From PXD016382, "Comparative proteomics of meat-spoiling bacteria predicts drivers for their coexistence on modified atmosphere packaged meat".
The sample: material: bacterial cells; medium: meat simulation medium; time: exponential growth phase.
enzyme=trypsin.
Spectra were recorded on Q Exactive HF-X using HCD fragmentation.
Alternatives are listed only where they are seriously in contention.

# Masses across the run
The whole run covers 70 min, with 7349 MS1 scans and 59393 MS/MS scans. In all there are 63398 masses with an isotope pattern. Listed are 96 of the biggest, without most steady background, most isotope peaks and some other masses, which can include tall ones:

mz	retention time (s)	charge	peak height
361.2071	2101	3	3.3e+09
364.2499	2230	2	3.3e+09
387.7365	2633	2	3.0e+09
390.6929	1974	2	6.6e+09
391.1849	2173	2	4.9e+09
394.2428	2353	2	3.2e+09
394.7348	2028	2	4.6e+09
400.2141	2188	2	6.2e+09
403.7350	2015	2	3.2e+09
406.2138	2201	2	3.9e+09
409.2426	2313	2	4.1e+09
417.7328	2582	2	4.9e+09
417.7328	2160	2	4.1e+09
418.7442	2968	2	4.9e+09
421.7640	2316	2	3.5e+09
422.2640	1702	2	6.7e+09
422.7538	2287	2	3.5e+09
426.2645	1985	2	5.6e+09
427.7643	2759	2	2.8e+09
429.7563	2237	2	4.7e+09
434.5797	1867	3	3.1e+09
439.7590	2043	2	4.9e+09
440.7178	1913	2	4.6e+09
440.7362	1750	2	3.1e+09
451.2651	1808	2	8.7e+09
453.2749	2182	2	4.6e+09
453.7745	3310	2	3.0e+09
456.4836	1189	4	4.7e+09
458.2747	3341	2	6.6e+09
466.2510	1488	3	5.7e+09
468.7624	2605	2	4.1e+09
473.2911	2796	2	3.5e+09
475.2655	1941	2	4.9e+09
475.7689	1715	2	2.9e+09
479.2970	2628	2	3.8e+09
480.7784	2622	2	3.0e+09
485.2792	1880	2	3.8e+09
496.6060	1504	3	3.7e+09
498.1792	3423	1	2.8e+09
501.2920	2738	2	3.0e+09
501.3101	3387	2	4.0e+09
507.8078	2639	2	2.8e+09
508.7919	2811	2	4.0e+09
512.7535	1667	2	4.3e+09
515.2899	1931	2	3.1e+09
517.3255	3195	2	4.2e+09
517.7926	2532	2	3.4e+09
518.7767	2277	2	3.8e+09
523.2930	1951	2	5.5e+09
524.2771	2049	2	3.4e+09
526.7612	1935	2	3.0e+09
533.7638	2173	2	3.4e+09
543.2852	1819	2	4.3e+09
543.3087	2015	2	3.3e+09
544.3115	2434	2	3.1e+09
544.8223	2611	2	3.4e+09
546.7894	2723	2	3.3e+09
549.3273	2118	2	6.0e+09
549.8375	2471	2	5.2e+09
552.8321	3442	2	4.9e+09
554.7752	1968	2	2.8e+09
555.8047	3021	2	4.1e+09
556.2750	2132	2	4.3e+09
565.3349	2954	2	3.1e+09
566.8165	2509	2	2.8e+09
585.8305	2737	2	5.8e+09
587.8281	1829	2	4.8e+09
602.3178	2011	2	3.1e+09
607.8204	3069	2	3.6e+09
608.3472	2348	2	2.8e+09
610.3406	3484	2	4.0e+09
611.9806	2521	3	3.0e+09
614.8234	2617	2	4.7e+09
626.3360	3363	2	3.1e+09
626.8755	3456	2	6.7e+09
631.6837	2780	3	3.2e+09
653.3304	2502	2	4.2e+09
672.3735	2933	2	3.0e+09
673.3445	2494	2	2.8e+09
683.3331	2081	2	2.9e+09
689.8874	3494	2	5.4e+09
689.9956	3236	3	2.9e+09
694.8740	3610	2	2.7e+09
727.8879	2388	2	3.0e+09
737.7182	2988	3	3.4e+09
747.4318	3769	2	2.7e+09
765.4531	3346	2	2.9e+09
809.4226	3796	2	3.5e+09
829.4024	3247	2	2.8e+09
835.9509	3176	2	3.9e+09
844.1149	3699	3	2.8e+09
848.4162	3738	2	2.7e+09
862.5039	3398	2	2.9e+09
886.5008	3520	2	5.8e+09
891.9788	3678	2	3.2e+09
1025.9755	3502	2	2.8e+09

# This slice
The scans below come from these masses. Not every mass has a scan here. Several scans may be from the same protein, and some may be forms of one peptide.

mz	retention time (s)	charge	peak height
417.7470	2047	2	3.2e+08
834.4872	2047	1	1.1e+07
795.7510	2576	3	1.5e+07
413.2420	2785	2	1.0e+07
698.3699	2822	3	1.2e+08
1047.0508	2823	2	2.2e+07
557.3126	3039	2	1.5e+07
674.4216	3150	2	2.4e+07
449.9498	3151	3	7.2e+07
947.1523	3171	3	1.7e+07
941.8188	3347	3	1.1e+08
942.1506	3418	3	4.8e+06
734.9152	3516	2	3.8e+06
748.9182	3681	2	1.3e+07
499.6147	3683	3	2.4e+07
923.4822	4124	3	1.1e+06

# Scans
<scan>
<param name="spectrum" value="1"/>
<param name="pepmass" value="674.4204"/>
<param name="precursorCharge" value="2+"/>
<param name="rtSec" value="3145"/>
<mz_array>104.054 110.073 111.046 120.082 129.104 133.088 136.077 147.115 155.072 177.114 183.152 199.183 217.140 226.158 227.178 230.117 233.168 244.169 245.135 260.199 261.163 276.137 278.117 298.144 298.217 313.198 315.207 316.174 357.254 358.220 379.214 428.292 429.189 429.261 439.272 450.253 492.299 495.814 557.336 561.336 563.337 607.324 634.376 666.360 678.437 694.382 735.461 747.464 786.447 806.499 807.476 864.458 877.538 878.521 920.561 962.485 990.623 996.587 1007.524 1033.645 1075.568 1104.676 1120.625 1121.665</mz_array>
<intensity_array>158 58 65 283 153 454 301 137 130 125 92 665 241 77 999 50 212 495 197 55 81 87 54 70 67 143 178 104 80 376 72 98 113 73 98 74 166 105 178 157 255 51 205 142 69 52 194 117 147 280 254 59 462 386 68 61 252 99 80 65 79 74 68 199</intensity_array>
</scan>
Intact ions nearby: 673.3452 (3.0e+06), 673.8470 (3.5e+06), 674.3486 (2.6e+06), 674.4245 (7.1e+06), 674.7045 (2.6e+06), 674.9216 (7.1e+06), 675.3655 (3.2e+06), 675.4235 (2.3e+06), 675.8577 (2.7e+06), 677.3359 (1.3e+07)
Best match: LLMLAAGHILAPK
Confidence in the match: 99%
Alternative assignments: none in contention
Source protein: DNA-directed RNA polymerase subunit beta' (rpoC, A0A9Q3SUC4)
Interpreted peaks:
| m/z | ion |
|---|---|
| 104.054 | M immonium |
| 110.073 | H immonium |
| 129.104 | y1-H2O |
| 147.115 | y1 |
| 199.183 | a2 |
| 217.140 | internal LM-CO |
| 226.158 | y2-H2O |
| 227.178 | b2 |
| 244.169 | y2 |
| 245.135 | internal LM |
| 298.217 | internal ILA |
| 315.207 | y3 |
| 316.174 | internal MLA |
| 358.220 | b3 |
| 379.214 | internal AGHI |
| 428.292 | y4 |
| 429.261 | internal LMLA |
| 439.272 | y9++ |
| 495.814 | y10++ |
| 561.336 | y11++ |
| 678.437 | y6 |
| 735.461 | y7 |
| 806.499 | y8 |
| 877.538 | y9 |
| 990.623 | y10 |
| 1033.645 | b10 |
| 1104.676 | b11 |
| 1121.665 | y11 |

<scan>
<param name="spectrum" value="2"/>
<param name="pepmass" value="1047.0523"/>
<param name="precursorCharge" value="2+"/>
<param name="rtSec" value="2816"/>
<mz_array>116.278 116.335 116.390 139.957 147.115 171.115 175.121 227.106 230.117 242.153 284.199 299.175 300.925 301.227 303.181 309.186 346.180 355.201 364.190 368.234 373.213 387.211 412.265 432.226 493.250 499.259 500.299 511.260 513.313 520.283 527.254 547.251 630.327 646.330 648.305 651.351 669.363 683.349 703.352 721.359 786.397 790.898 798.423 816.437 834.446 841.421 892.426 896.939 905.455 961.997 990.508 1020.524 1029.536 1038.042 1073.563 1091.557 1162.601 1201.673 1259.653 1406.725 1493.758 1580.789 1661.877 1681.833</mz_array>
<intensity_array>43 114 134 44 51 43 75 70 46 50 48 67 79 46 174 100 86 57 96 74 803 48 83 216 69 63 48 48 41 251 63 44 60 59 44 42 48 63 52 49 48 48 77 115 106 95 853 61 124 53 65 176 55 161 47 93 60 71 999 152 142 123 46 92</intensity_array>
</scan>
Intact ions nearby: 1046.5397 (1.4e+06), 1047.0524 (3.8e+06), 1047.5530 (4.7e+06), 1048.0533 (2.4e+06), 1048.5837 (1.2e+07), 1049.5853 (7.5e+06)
Best match: IGIQTSSFPAAKPFTDEQR
Confidence in the match: 99%
Alternative assignments: none in contention
Source protein: DNA-directed RNA polymerase subunit beta' (rpoC, A0A9Q3SUC4)
Interpreted peaks:
| m/z | ion |
|---|---|
| 171.115 | b2 |
| 175.121 | y1 |
| 230.117 | internal QT |
| 242.153 | internal IQ |
| 284.199 | b3 |
| 299.175 | internal GIQ |
| 303.181 | y2 |
| 346.180 | internal PFT |
| 368.234 | internal PAAK |
| 412.265 | b4 |
| 432.226 | y3 |
| 513.313 | b5 |
| 547.251 | y4 |
| 630.327 | y11++ |
| 648.305 | y5 |
| 669.363 | b7-H2O |
| 790.898 | y14++ |
| 816.437 | b8-H2O |
| 834.446 | b8 |
| 841.421 | y15++ |
| 892.426 | y7 |
| 896.939 | y16-NH3++ |
| 905.455 | y16++ |
| 961.997 | y17++ |
| 990.508 | y18++ |
| 1020.524 | y8 |
| 1038.042 | prec-H2O++ |
| 1091.557 | y9 |
| 1162.601 | y10 |
| 1201.673 | b12 |
| 1259.653 | y11 |
| 1406.725 | y12 |
| 1493.758 | y13 |
| 1580.789 | y14 |
| 1661.877 | b16 |
| 1681.833 | y15 |

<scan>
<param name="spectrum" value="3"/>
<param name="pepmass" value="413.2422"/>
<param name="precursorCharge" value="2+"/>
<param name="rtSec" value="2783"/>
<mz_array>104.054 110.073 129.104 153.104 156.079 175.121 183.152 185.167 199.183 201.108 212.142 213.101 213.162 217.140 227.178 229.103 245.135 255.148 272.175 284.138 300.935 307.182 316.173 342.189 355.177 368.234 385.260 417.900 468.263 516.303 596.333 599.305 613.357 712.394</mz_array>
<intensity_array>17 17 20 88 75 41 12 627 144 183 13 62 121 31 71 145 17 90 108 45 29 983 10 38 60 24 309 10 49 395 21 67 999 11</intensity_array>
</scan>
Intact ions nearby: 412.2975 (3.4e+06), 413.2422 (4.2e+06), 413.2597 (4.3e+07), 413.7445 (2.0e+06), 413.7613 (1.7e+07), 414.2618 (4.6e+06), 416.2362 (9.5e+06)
Relative to scan 1, the neutral mass is about 522.36 Da lighter. Shared peaks include scan 1's b2. Shifted by that mass: scan 1's y6 to 156.079 (y1 here), y7 to 213.101 (y2 here), y8 to 284.138 (y3 here), y9 to 355.177 (y4 here), y10 to 468.263 (y5 here).
Best match: LLMLAAGH
Confidence in the match: 90%
Alternative assignments: none in contention
Source protein: DNA-directed RNA polymerase subunit beta' (rpoC, A0A9Q3SUC4)
Interpreted peaks:
| m/z | ion |
|---|---|
| 104.054 | M immonium |
| 110.073 | H immonium |
| 156.079 | y1 |
| 199.183 | a2 |
| 213.101 | y2 |
| 227.178 | b2 |
| 284.138 | y3 |
| 355.177 | y4 |
| 468.263 | y5 |
| 599.305 | y6 |
| 712.394 | y7 |

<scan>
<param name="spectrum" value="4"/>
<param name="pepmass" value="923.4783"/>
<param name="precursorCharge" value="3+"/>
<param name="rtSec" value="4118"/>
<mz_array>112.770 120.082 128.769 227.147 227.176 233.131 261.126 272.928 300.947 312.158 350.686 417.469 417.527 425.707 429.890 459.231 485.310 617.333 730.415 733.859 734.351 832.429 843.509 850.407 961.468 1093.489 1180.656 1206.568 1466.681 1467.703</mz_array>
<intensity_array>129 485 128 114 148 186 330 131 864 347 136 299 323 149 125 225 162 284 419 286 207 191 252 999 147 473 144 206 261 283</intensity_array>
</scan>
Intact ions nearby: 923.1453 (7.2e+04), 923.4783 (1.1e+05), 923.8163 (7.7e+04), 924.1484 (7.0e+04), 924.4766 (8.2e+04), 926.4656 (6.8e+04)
Best match: LIFNEILPVDFPYINEPSEENFK via the M+1 peak
Confidence in the match: 90%
Alternative assignments: none in contention
Source protein: DNA-directed RNA polymerase subunit beta' (rpoC, A0A9Q3SUC4)
Interpreted peaks:
| m/z | ion |
|---|---|
| 120.082 | F immonium |
| 227.176 | b2 |
| 233.131 | internal PY-CO |
| 261.126 | internal PY |
| 312.158 | internal PVD |
| 425.707 | y7++ |
| 617.333 | b5 |
| 730.415 | b6 |
| 733.859 | y12++ |
| 843.509 | b7 |
| 850.407 | y7 |
| 1093.489 | y9 |
| 1206.568 | y10 |
| 1466.681 | y12 |

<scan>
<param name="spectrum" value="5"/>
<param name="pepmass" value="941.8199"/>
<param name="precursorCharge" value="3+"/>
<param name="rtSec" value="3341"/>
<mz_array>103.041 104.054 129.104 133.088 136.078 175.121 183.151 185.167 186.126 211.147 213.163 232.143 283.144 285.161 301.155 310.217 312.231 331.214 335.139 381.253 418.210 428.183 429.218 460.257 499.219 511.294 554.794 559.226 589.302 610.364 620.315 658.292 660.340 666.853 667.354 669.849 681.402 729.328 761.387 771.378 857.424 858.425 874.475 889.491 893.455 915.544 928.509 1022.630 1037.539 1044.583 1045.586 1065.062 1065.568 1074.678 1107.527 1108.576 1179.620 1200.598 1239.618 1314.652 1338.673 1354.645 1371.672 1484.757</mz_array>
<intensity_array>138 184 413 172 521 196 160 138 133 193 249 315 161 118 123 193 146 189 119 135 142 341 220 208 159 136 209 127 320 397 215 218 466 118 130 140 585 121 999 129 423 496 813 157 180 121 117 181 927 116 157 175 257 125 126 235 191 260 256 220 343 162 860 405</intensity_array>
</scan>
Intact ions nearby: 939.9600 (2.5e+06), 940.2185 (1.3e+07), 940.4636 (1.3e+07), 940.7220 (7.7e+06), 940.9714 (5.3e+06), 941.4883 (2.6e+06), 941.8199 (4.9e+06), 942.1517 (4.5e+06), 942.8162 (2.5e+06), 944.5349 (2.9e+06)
Best match: DGKPIVAPSQDMVIGNYYLTAEEVGR via the M+1 peak
Confidence in the match: 99%
Alternative assignments: none in contention
Source protein: DNA-directed RNA polymerase subunit beta' (rpoC, A0A9Q3SUC4)
Interpreted peaks:
| m/z | ion |
|---|---|
| 104.054 | M immonium |
| 136.078 | Y immonium |
| 175.121 | y1 |
| 183.151 | internal PI-CO |
| 185.167 | internal IV-CO |
| 186.126 | internal GK |
| 211.147 | internal PI |
| 213.163 | internal IV |
| 232.143 | y2 |
| 283.144 | b3-H2O |
| 285.161 | internal IGN |
| 301.155 | b3 |
| 310.217 | internal PIV |
| 331.214 | y3 |
| 335.139 | internal GNY |
| 381.253 | internal PIVA |
| 428.183 | internal PSQD |
| 460.257 | y4 |
| 511.294 | b5 |
| 554.794 | b11++ |
| 559.226 | internal PSQDM |
| 589.302 | y5 |
| 610.364 | b6 |
| 620.315 | b12++ |
| 658.292 | internal PSQDMV |
| 660.340 | y6 |
| 669.849 | b13++ |
| 681.402 | b7 |
| 761.387 | y7 |
| 874.475 | y8 |
| 893.455 | b17++ |
| 1037.539 | y9 |
| 1108.576 | b11 |
| 1200.598 | y10 |
| 1239.618 | b12 |
| 1314.652 | y11 |
| 1354.645 | y12-NH3 |
| 1371.672 | y12 |
| 1484.757 | y13 |

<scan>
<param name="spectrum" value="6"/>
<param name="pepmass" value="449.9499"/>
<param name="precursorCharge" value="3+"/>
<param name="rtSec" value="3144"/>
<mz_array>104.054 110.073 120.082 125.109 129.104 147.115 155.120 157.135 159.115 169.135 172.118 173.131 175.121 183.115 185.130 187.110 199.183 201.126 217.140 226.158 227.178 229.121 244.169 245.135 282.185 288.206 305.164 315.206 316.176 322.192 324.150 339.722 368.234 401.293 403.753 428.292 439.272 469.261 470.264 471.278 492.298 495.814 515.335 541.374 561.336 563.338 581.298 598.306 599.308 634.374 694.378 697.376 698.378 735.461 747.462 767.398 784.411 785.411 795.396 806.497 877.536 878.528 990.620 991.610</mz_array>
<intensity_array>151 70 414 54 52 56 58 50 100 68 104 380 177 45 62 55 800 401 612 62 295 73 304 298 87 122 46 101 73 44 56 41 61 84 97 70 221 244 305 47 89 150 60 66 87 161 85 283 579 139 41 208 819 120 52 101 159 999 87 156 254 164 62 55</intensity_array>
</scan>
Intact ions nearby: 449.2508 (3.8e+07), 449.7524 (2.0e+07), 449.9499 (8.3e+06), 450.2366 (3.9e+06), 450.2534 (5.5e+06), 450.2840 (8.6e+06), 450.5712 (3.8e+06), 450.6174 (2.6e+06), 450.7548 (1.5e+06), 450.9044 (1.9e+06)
Same neutral mass as scan 1, at another charge and at about the same time. The peaks in common include that scan's y4, y7, y8, y9, y9++, y10, y10++ and y11++.
Best match: LLMLAAGHILAPK
Confidence in the match: 99%
Alternative assignments: none in contention
Source protein: DNA-directed RNA polymerase subunit beta' (rpoC, A0A9Q3SUC4)
Interpreted peaks:
| m/z | ion |
|---|---|
| 104.054 | M immonium |
| 110.073 | H immonium |
| 129.104 | y1-H2O |
| 147.115 | y1 |
| 199.183 | a2 |
| 226.158 | y2-H2O |
| 227.178 | b2 |
| 244.169 | y2 |
| 282.185 | internal LAP |
| 315.206 | y3 |
| 316.176 | internal MLA |
| 339.722 | y6++ |
| 368.234 | y7++ |
| 403.753 | y8++ |
| 428.292 | y4 |
| 439.272 | y9++ |
| 495.814 | y10++ |
| 541.374 | y5 |
| 561.336 | y11++ |
| 735.461 | y7 |
| 806.497 | y8 |
| 877.536 | y9 |
| 990.620 | y10 |
Further peaks fit a co-eluting peptide: LSVEFFR/2 at m/z 449.25, with y1 175.121, b2 201.126, y2 322.192, y3 469.261, y4 598.306, y5 697.376, y6 784.411

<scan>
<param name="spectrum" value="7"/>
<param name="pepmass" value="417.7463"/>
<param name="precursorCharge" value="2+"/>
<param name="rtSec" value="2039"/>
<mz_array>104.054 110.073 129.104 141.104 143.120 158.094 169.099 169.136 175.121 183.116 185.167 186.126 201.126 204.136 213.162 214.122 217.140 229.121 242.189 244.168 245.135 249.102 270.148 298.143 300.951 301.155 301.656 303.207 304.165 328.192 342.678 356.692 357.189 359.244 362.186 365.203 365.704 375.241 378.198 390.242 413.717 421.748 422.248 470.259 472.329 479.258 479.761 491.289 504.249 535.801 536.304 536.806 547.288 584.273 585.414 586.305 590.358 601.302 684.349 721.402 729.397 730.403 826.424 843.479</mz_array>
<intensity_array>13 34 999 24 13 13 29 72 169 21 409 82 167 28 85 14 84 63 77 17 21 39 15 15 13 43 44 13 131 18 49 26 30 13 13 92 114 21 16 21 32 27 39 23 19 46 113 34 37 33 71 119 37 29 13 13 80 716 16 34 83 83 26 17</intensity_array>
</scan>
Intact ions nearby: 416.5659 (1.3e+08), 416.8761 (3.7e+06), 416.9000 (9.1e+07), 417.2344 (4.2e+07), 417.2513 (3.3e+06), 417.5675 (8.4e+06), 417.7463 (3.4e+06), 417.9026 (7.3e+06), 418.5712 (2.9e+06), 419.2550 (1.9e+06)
Best match: IMVTSVGK
Confidence in the match: 90%
Alternative assignments: none in contention
Source protein: DNA-directed RNA polymerase subunit beta' (rpoC, A0A9Q3SUC4)
Interpreted peaks:
| m/z | ion |
|---|---|
| 104.054 | M immonium |
| 129.104 | y1-H2O |
| 186.126 | y2-H2O |
| 204.136 | y2 |
| 217.140 | a2 |
| 245.135 | b2 |
| 303.207 | y3 |
| 390.242 | y4 |
| 491.289 | y5 |
| 590.358 | y6 |
| 721.402 | y7 |

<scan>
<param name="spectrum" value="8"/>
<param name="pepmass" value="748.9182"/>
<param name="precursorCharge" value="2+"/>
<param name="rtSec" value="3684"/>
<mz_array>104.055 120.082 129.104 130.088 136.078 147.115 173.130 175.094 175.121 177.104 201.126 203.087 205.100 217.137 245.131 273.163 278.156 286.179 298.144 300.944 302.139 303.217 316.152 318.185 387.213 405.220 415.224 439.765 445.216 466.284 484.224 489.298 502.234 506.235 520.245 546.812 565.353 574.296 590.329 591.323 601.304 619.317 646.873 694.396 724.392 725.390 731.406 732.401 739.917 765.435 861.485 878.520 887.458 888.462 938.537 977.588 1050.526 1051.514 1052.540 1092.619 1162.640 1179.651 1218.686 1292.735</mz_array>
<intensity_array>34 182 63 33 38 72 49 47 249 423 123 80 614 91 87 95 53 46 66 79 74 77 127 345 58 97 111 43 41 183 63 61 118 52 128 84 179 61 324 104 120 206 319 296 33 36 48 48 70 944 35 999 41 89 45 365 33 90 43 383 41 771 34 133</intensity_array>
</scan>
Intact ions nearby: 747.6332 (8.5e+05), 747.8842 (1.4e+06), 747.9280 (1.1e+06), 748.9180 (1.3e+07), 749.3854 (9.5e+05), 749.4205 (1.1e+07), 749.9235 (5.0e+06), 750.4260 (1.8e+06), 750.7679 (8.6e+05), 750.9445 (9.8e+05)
Best match: GFLSDVIAEVYKR
Confidence in the match: 99%
Alternative assignments: none in contention
Source protein: DNA-directed RNA polymerase subunit beta' (rpoC, A0A9Q3SUC4)
Interpreted peaks:
| m/z | ion |
|---|---|
| 120.082 | F immonium |
| 136.078 | Y immonium |
| 173.130 | internal LS-CO |
| 175.121 | y1 |
| 177.104 | a2 |
| 201.126 | internal LS |
| 205.100 | b2 |
| 298.144 | internal LSD-H2O |
| 302.139 | internal SDV |
| 303.217 | y2 |
| 316.152 | internal LSD |
| 318.185 | b3 |
| 405.220 | b4 |
| 415.224 | internal LSDV |
| 439.765 | y7++ |
| 466.284 | y3 |
| 489.298 | y8++ |
| 502.234 | b5-H2O |
| 520.245 | b5 |
| 546.812 | y9++ |
| 565.353 | y4 |
| 590.329 | y10++ |
| 591.323 | a6 |
| 601.304 | b6-H2O |
| 619.317 | b6 |
| 646.873 | y11++ |
| 694.396 | y5 |
| 732.401 | b7 |
| 739.917 | prec-H2O++ |
| 765.435 | y6 |
| 861.485 | y7-NH3 |
| 878.520 | y7 |
| 977.588 | y8 |
| 1092.619 | y9 |
| 1179.651 | y10 |
| 1292.735 | y11 |

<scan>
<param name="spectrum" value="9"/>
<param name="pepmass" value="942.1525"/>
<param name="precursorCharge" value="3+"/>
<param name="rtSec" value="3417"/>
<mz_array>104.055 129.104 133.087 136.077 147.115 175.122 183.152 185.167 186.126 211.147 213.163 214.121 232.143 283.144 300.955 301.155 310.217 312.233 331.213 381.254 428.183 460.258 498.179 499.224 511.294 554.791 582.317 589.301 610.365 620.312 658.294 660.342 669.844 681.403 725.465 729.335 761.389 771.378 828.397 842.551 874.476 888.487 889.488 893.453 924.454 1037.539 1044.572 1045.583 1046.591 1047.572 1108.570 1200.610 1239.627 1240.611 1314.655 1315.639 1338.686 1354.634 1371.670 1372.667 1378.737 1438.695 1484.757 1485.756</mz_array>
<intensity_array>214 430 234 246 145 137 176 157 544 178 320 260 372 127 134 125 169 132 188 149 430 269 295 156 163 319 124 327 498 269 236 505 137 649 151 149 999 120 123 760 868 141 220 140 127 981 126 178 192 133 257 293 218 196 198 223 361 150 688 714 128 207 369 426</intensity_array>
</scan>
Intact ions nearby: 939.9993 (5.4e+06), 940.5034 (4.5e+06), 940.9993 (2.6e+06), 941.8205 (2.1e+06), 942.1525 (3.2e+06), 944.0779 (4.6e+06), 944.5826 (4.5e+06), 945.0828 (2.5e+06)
Best match: DGKPIVAPSQDMVIGNYYLTAEEVGR via the M+2 peak
Confidence in the match: 99%
Alternative assignments: none in contention
Source protein: DNA-directed RNA polymerase subunit beta' (rpoC, A0A9Q3SUC4)
Interpreted peaks:
| m/z | ion |
|---|---|
| 104.055 | M immonium |
| 136.077 | Y immonium |
| 175.122 | y1 |
| 183.152 | internal PI-CO |
| 185.167 | internal IV-CO |
| 186.126 | internal GK |
| 211.147 | internal PI |
| 213.163 | internal IV |
| 232.143 | y2 |
| 283.144 | b3-H2O |
| 301.155 | b3 |
| 310.217 | internal PIV |
| 331.213 | y3 |
| 381.254 | internal PIVA |
| 428.183 | internal PSQD |
| 460.258 | y4 |
| 511.294 | b5 |
| 554.791 | b11++ |
| 589.301 | y5 |
| 610.365 | b6 |
| 620.312 | b12++ |
| 658.294 | internal PSQDMV |
| 660.342 | y6 |
| 669.844 | b13++ |
| 681.403 | b7 |
| 761.389 | y7 |
| 874.476 | y8 |
| 893.453 | b17++ |
| 1037.539 | y9 |
| 1108.570 | b11 |
| 1200.610 | y10 |
| 1239.627 | b12 |
| 1314.655 | y11 |
| 1338.686 | b13 |
| 1354.634 | y12-NH3 |
| 1371.670 | y12 |
| 1372.667 | y12 isotope |
| 1484.757 | y13 |
| 1485.756 | y13 isotope |

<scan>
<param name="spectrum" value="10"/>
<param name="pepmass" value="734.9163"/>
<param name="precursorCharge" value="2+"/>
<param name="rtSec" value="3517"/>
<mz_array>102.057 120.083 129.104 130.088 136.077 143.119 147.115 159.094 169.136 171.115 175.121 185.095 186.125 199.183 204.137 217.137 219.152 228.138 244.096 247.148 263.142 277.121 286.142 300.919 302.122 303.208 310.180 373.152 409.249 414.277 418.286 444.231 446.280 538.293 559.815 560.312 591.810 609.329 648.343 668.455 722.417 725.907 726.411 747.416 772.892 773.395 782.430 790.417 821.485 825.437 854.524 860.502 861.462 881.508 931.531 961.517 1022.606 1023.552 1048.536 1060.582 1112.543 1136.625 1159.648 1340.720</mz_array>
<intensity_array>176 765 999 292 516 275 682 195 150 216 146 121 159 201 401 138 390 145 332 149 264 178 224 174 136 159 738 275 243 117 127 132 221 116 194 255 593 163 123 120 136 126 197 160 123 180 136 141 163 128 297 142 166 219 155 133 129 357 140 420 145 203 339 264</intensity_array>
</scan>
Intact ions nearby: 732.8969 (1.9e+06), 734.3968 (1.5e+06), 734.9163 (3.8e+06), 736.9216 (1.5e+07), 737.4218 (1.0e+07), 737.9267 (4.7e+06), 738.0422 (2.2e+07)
Best match: KGFLSDVIAEVYK
Confidence in the match: 99%
Alternative assignments: none in contention
Source protein: DNA-directed RNA polymerase subunit beta' (rpoC, A0A9Q3SUC4)
Interpreted peaks:
| m/z | ion |
|---|---|
| 102.057 | E immonium |
| 120.083 | F immonium |
| 129.104 | y1-H2O |
| 130.088 | y1-NH3 |
| 136.077 | Y immonium |
| 147.115 | y1 |
| 186.125 | b2 |
| 263.142 | internal VY |
| 310.180 | y2 |
| 409.249 | y3 |
| 418.286 | a4 |
| 446.280 | b4 |
| 538.293 | y4 |
| 559.815 | y10-H2O++ |
| 560.312 | y10-NH3++ |
| 609.329 | y5 |
| 648.343 | b6 |
| 722.417 | y6 |
| 725.907 | prec-H2O++ |
| 726.411 | prec-NH3++ |
| 747.416 | b7 |
| 821.485 | y7 |
| 860.502 | b8 |
| 931.531 | b9 |
| 1023.552 | y9 |
| 1060.582 | b10 |
| 1136.625 | y10 |
| 1159.648 | b11 |
| 1340.720 | y12 |

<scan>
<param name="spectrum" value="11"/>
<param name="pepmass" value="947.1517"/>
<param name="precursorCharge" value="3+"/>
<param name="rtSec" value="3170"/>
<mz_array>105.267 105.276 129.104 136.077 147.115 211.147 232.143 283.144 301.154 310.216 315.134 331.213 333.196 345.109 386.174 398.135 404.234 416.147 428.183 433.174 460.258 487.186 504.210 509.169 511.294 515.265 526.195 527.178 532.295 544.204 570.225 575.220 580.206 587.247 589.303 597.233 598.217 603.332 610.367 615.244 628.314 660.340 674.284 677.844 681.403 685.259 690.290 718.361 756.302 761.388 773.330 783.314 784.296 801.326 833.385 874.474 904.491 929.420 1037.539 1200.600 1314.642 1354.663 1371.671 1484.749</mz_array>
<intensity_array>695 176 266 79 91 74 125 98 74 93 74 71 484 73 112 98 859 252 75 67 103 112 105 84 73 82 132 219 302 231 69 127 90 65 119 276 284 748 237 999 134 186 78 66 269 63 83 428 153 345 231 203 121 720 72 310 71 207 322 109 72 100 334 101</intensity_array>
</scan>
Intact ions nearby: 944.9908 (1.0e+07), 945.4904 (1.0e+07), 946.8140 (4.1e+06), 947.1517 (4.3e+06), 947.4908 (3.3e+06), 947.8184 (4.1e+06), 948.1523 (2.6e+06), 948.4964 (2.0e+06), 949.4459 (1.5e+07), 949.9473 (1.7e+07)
Best match: DGKPIVAPSQDM(ox)VIGNYYLTAEEVGR via the M+1 peak
Confidence in the match: 98%
Alternative assignments: none in contention
Source protein: DNA-directed RNA polymerase subunit beta' (rpoC, A0A9Q3SUC4)
Interpreted peaks:
| m/z | ion |
|---|---|
| 136.077 | Y immonium |
| 232.143 | y2 |
| 283.144 | b3-H2O |
| 301.154 | b3 |
| 310.216 | internal PIV |
| 331.213 | y3 |
| 428.183 | internal PSQD |
| 460.258 | y4 |
| 511.294 | b5 |
| 575.220 | internal PSQDM(ox) |
| 589.303 | y5 |
| 610.367 | b6 |
| 628.314 | b12++ |
| 660.340 | y6 |
| 677.844 | b13++ |
| 681.403 | b7 |
| 761.388 | y7 |
| 874.474 | y8 |
| 1037.539 | y9 |
| 1200.600 | y10 |
| 1314.642 | y11 |
| 1371.671 | y12 |
| 1484.749 | y13 |

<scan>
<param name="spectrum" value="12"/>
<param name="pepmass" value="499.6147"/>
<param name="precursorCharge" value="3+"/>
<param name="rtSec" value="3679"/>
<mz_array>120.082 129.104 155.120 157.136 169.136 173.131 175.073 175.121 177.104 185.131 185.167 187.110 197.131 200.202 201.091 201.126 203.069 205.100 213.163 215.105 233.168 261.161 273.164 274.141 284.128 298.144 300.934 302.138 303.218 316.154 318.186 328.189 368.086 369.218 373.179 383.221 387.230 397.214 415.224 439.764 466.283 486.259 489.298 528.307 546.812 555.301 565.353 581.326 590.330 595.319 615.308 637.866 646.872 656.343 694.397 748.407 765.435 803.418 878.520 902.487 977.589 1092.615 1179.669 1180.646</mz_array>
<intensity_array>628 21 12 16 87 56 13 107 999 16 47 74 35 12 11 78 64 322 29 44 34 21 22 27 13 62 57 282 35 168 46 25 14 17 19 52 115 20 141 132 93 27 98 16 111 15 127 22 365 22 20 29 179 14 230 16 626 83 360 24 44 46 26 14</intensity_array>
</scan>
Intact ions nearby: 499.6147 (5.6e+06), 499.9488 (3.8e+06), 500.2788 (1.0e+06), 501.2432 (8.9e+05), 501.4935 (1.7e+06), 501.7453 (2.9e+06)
Same neutral mass as scan 8, in a different charge state and at about the same time. Shared peaks include scan 8's y7, y7++, y8, y8++, y9, y9++, y10++ and y11++.
Best match: GFLSDVIAEVYKR
Confidence in the match: 99%
Alternative assignments: none in contention
Source protein: DNA-directed RNA polymerase subunit beta' (rpoC, A0A9Q3SUC4)
Interpreted peaks:
| m/z | ion |
|---|---|
| 120.082 | F immonium |
| 157.136 | internal IA-CO |
| 173.131 | internal LS-CO |
| 175.073 | internal SD-CO |
| 175.121 | y1 |
| 177.104 | a2 |
| 185.131 | internal IA |
| 185.167 | internal VI-CO |
| 187.110 | internal DV-CO |
| 201.091 | internal AE |
| 201.126 | internal LS |
| 203.069 | internal SD |
| 205.100 | b2 |
| 213.163 | internal VI |
| 215.105 | internal DV |
| 233.168 | internal FL-CO |
| 261.161 | internal FL |
| 284.128 | internal SDV-H2O |
| 298.144 | internal LSD-H2O |
| 302.138 | internal SDV |
| 303.218 | y2 |
| 316.154 | internal LSD |
| 318.186 | b3 |
| 328.189 | internal DVI |
| 383.221 | y6++ |
| 415.224 | internal LSDV |
| 439.764 | y7++ |
| 466.283 | y3 |
| 489.298 | y8++ |
| 546.812 | y9++ |
| 565.353 | y4 |
| 581.326 | y10-H2O++ |
| 590.330 | y10++ |
| 637.866 | y11-H2O++ |
| 646.872 | y11++ |
| 694.397 | y5 |
| 748.407 | y6-NH3 |
| 765.435 | y6 |
| 878.520 | y7 |
| 977.589 | y8 |
| 1092.615 | y9 |

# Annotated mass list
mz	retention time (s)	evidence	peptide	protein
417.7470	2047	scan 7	IMVTSVGK	rpoC
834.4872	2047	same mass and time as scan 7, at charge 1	IMVTSVGK	rpoC
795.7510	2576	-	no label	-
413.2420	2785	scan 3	LLMLAAGH	rpoC
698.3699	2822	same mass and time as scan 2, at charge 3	IGIQTSSFPAAKPFTDEQR	rpoC
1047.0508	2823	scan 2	IGIQTSSFPAAKPFTDEQR	rpoC
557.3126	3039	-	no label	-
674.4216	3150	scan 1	LLMLAAGHILAPK	rpoC
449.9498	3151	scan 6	LLMLAAGHILAPK	rpoC
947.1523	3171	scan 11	DGKPIVAPSQDM(ox)VIGNYYLTAEEVGR via the M+1 peak	rpoC
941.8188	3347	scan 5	DGKPIVAPSQDMVIGNYYLTAEEVGR via the M+1 peak	rpoC
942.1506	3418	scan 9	DGKPIVAPSQDMVIGNYYLTAEEVGR via the M+2 peak	rpoC
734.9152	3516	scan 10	KGFLSDVIAEVYK	rpoC
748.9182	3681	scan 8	GFLSDVIAEVYKR	rpoC
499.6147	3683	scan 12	GFLSDVIAEVYKR	rpoC
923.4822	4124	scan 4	LIFNEILPVDFPYINEPSEENFK via the M+1 peak	rpoC

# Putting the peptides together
- Scans 1, 2, 3, 4, 5, 6, 7, 8, 9, 10, 11 and 12: 8 peptides of DNA-directed RNA polymerase subunit beta' (rpoC, A0A9Q3SUC4). These scans cover residues 472-510, 538-556, 559-589 and 618-631 of its 1220 residues.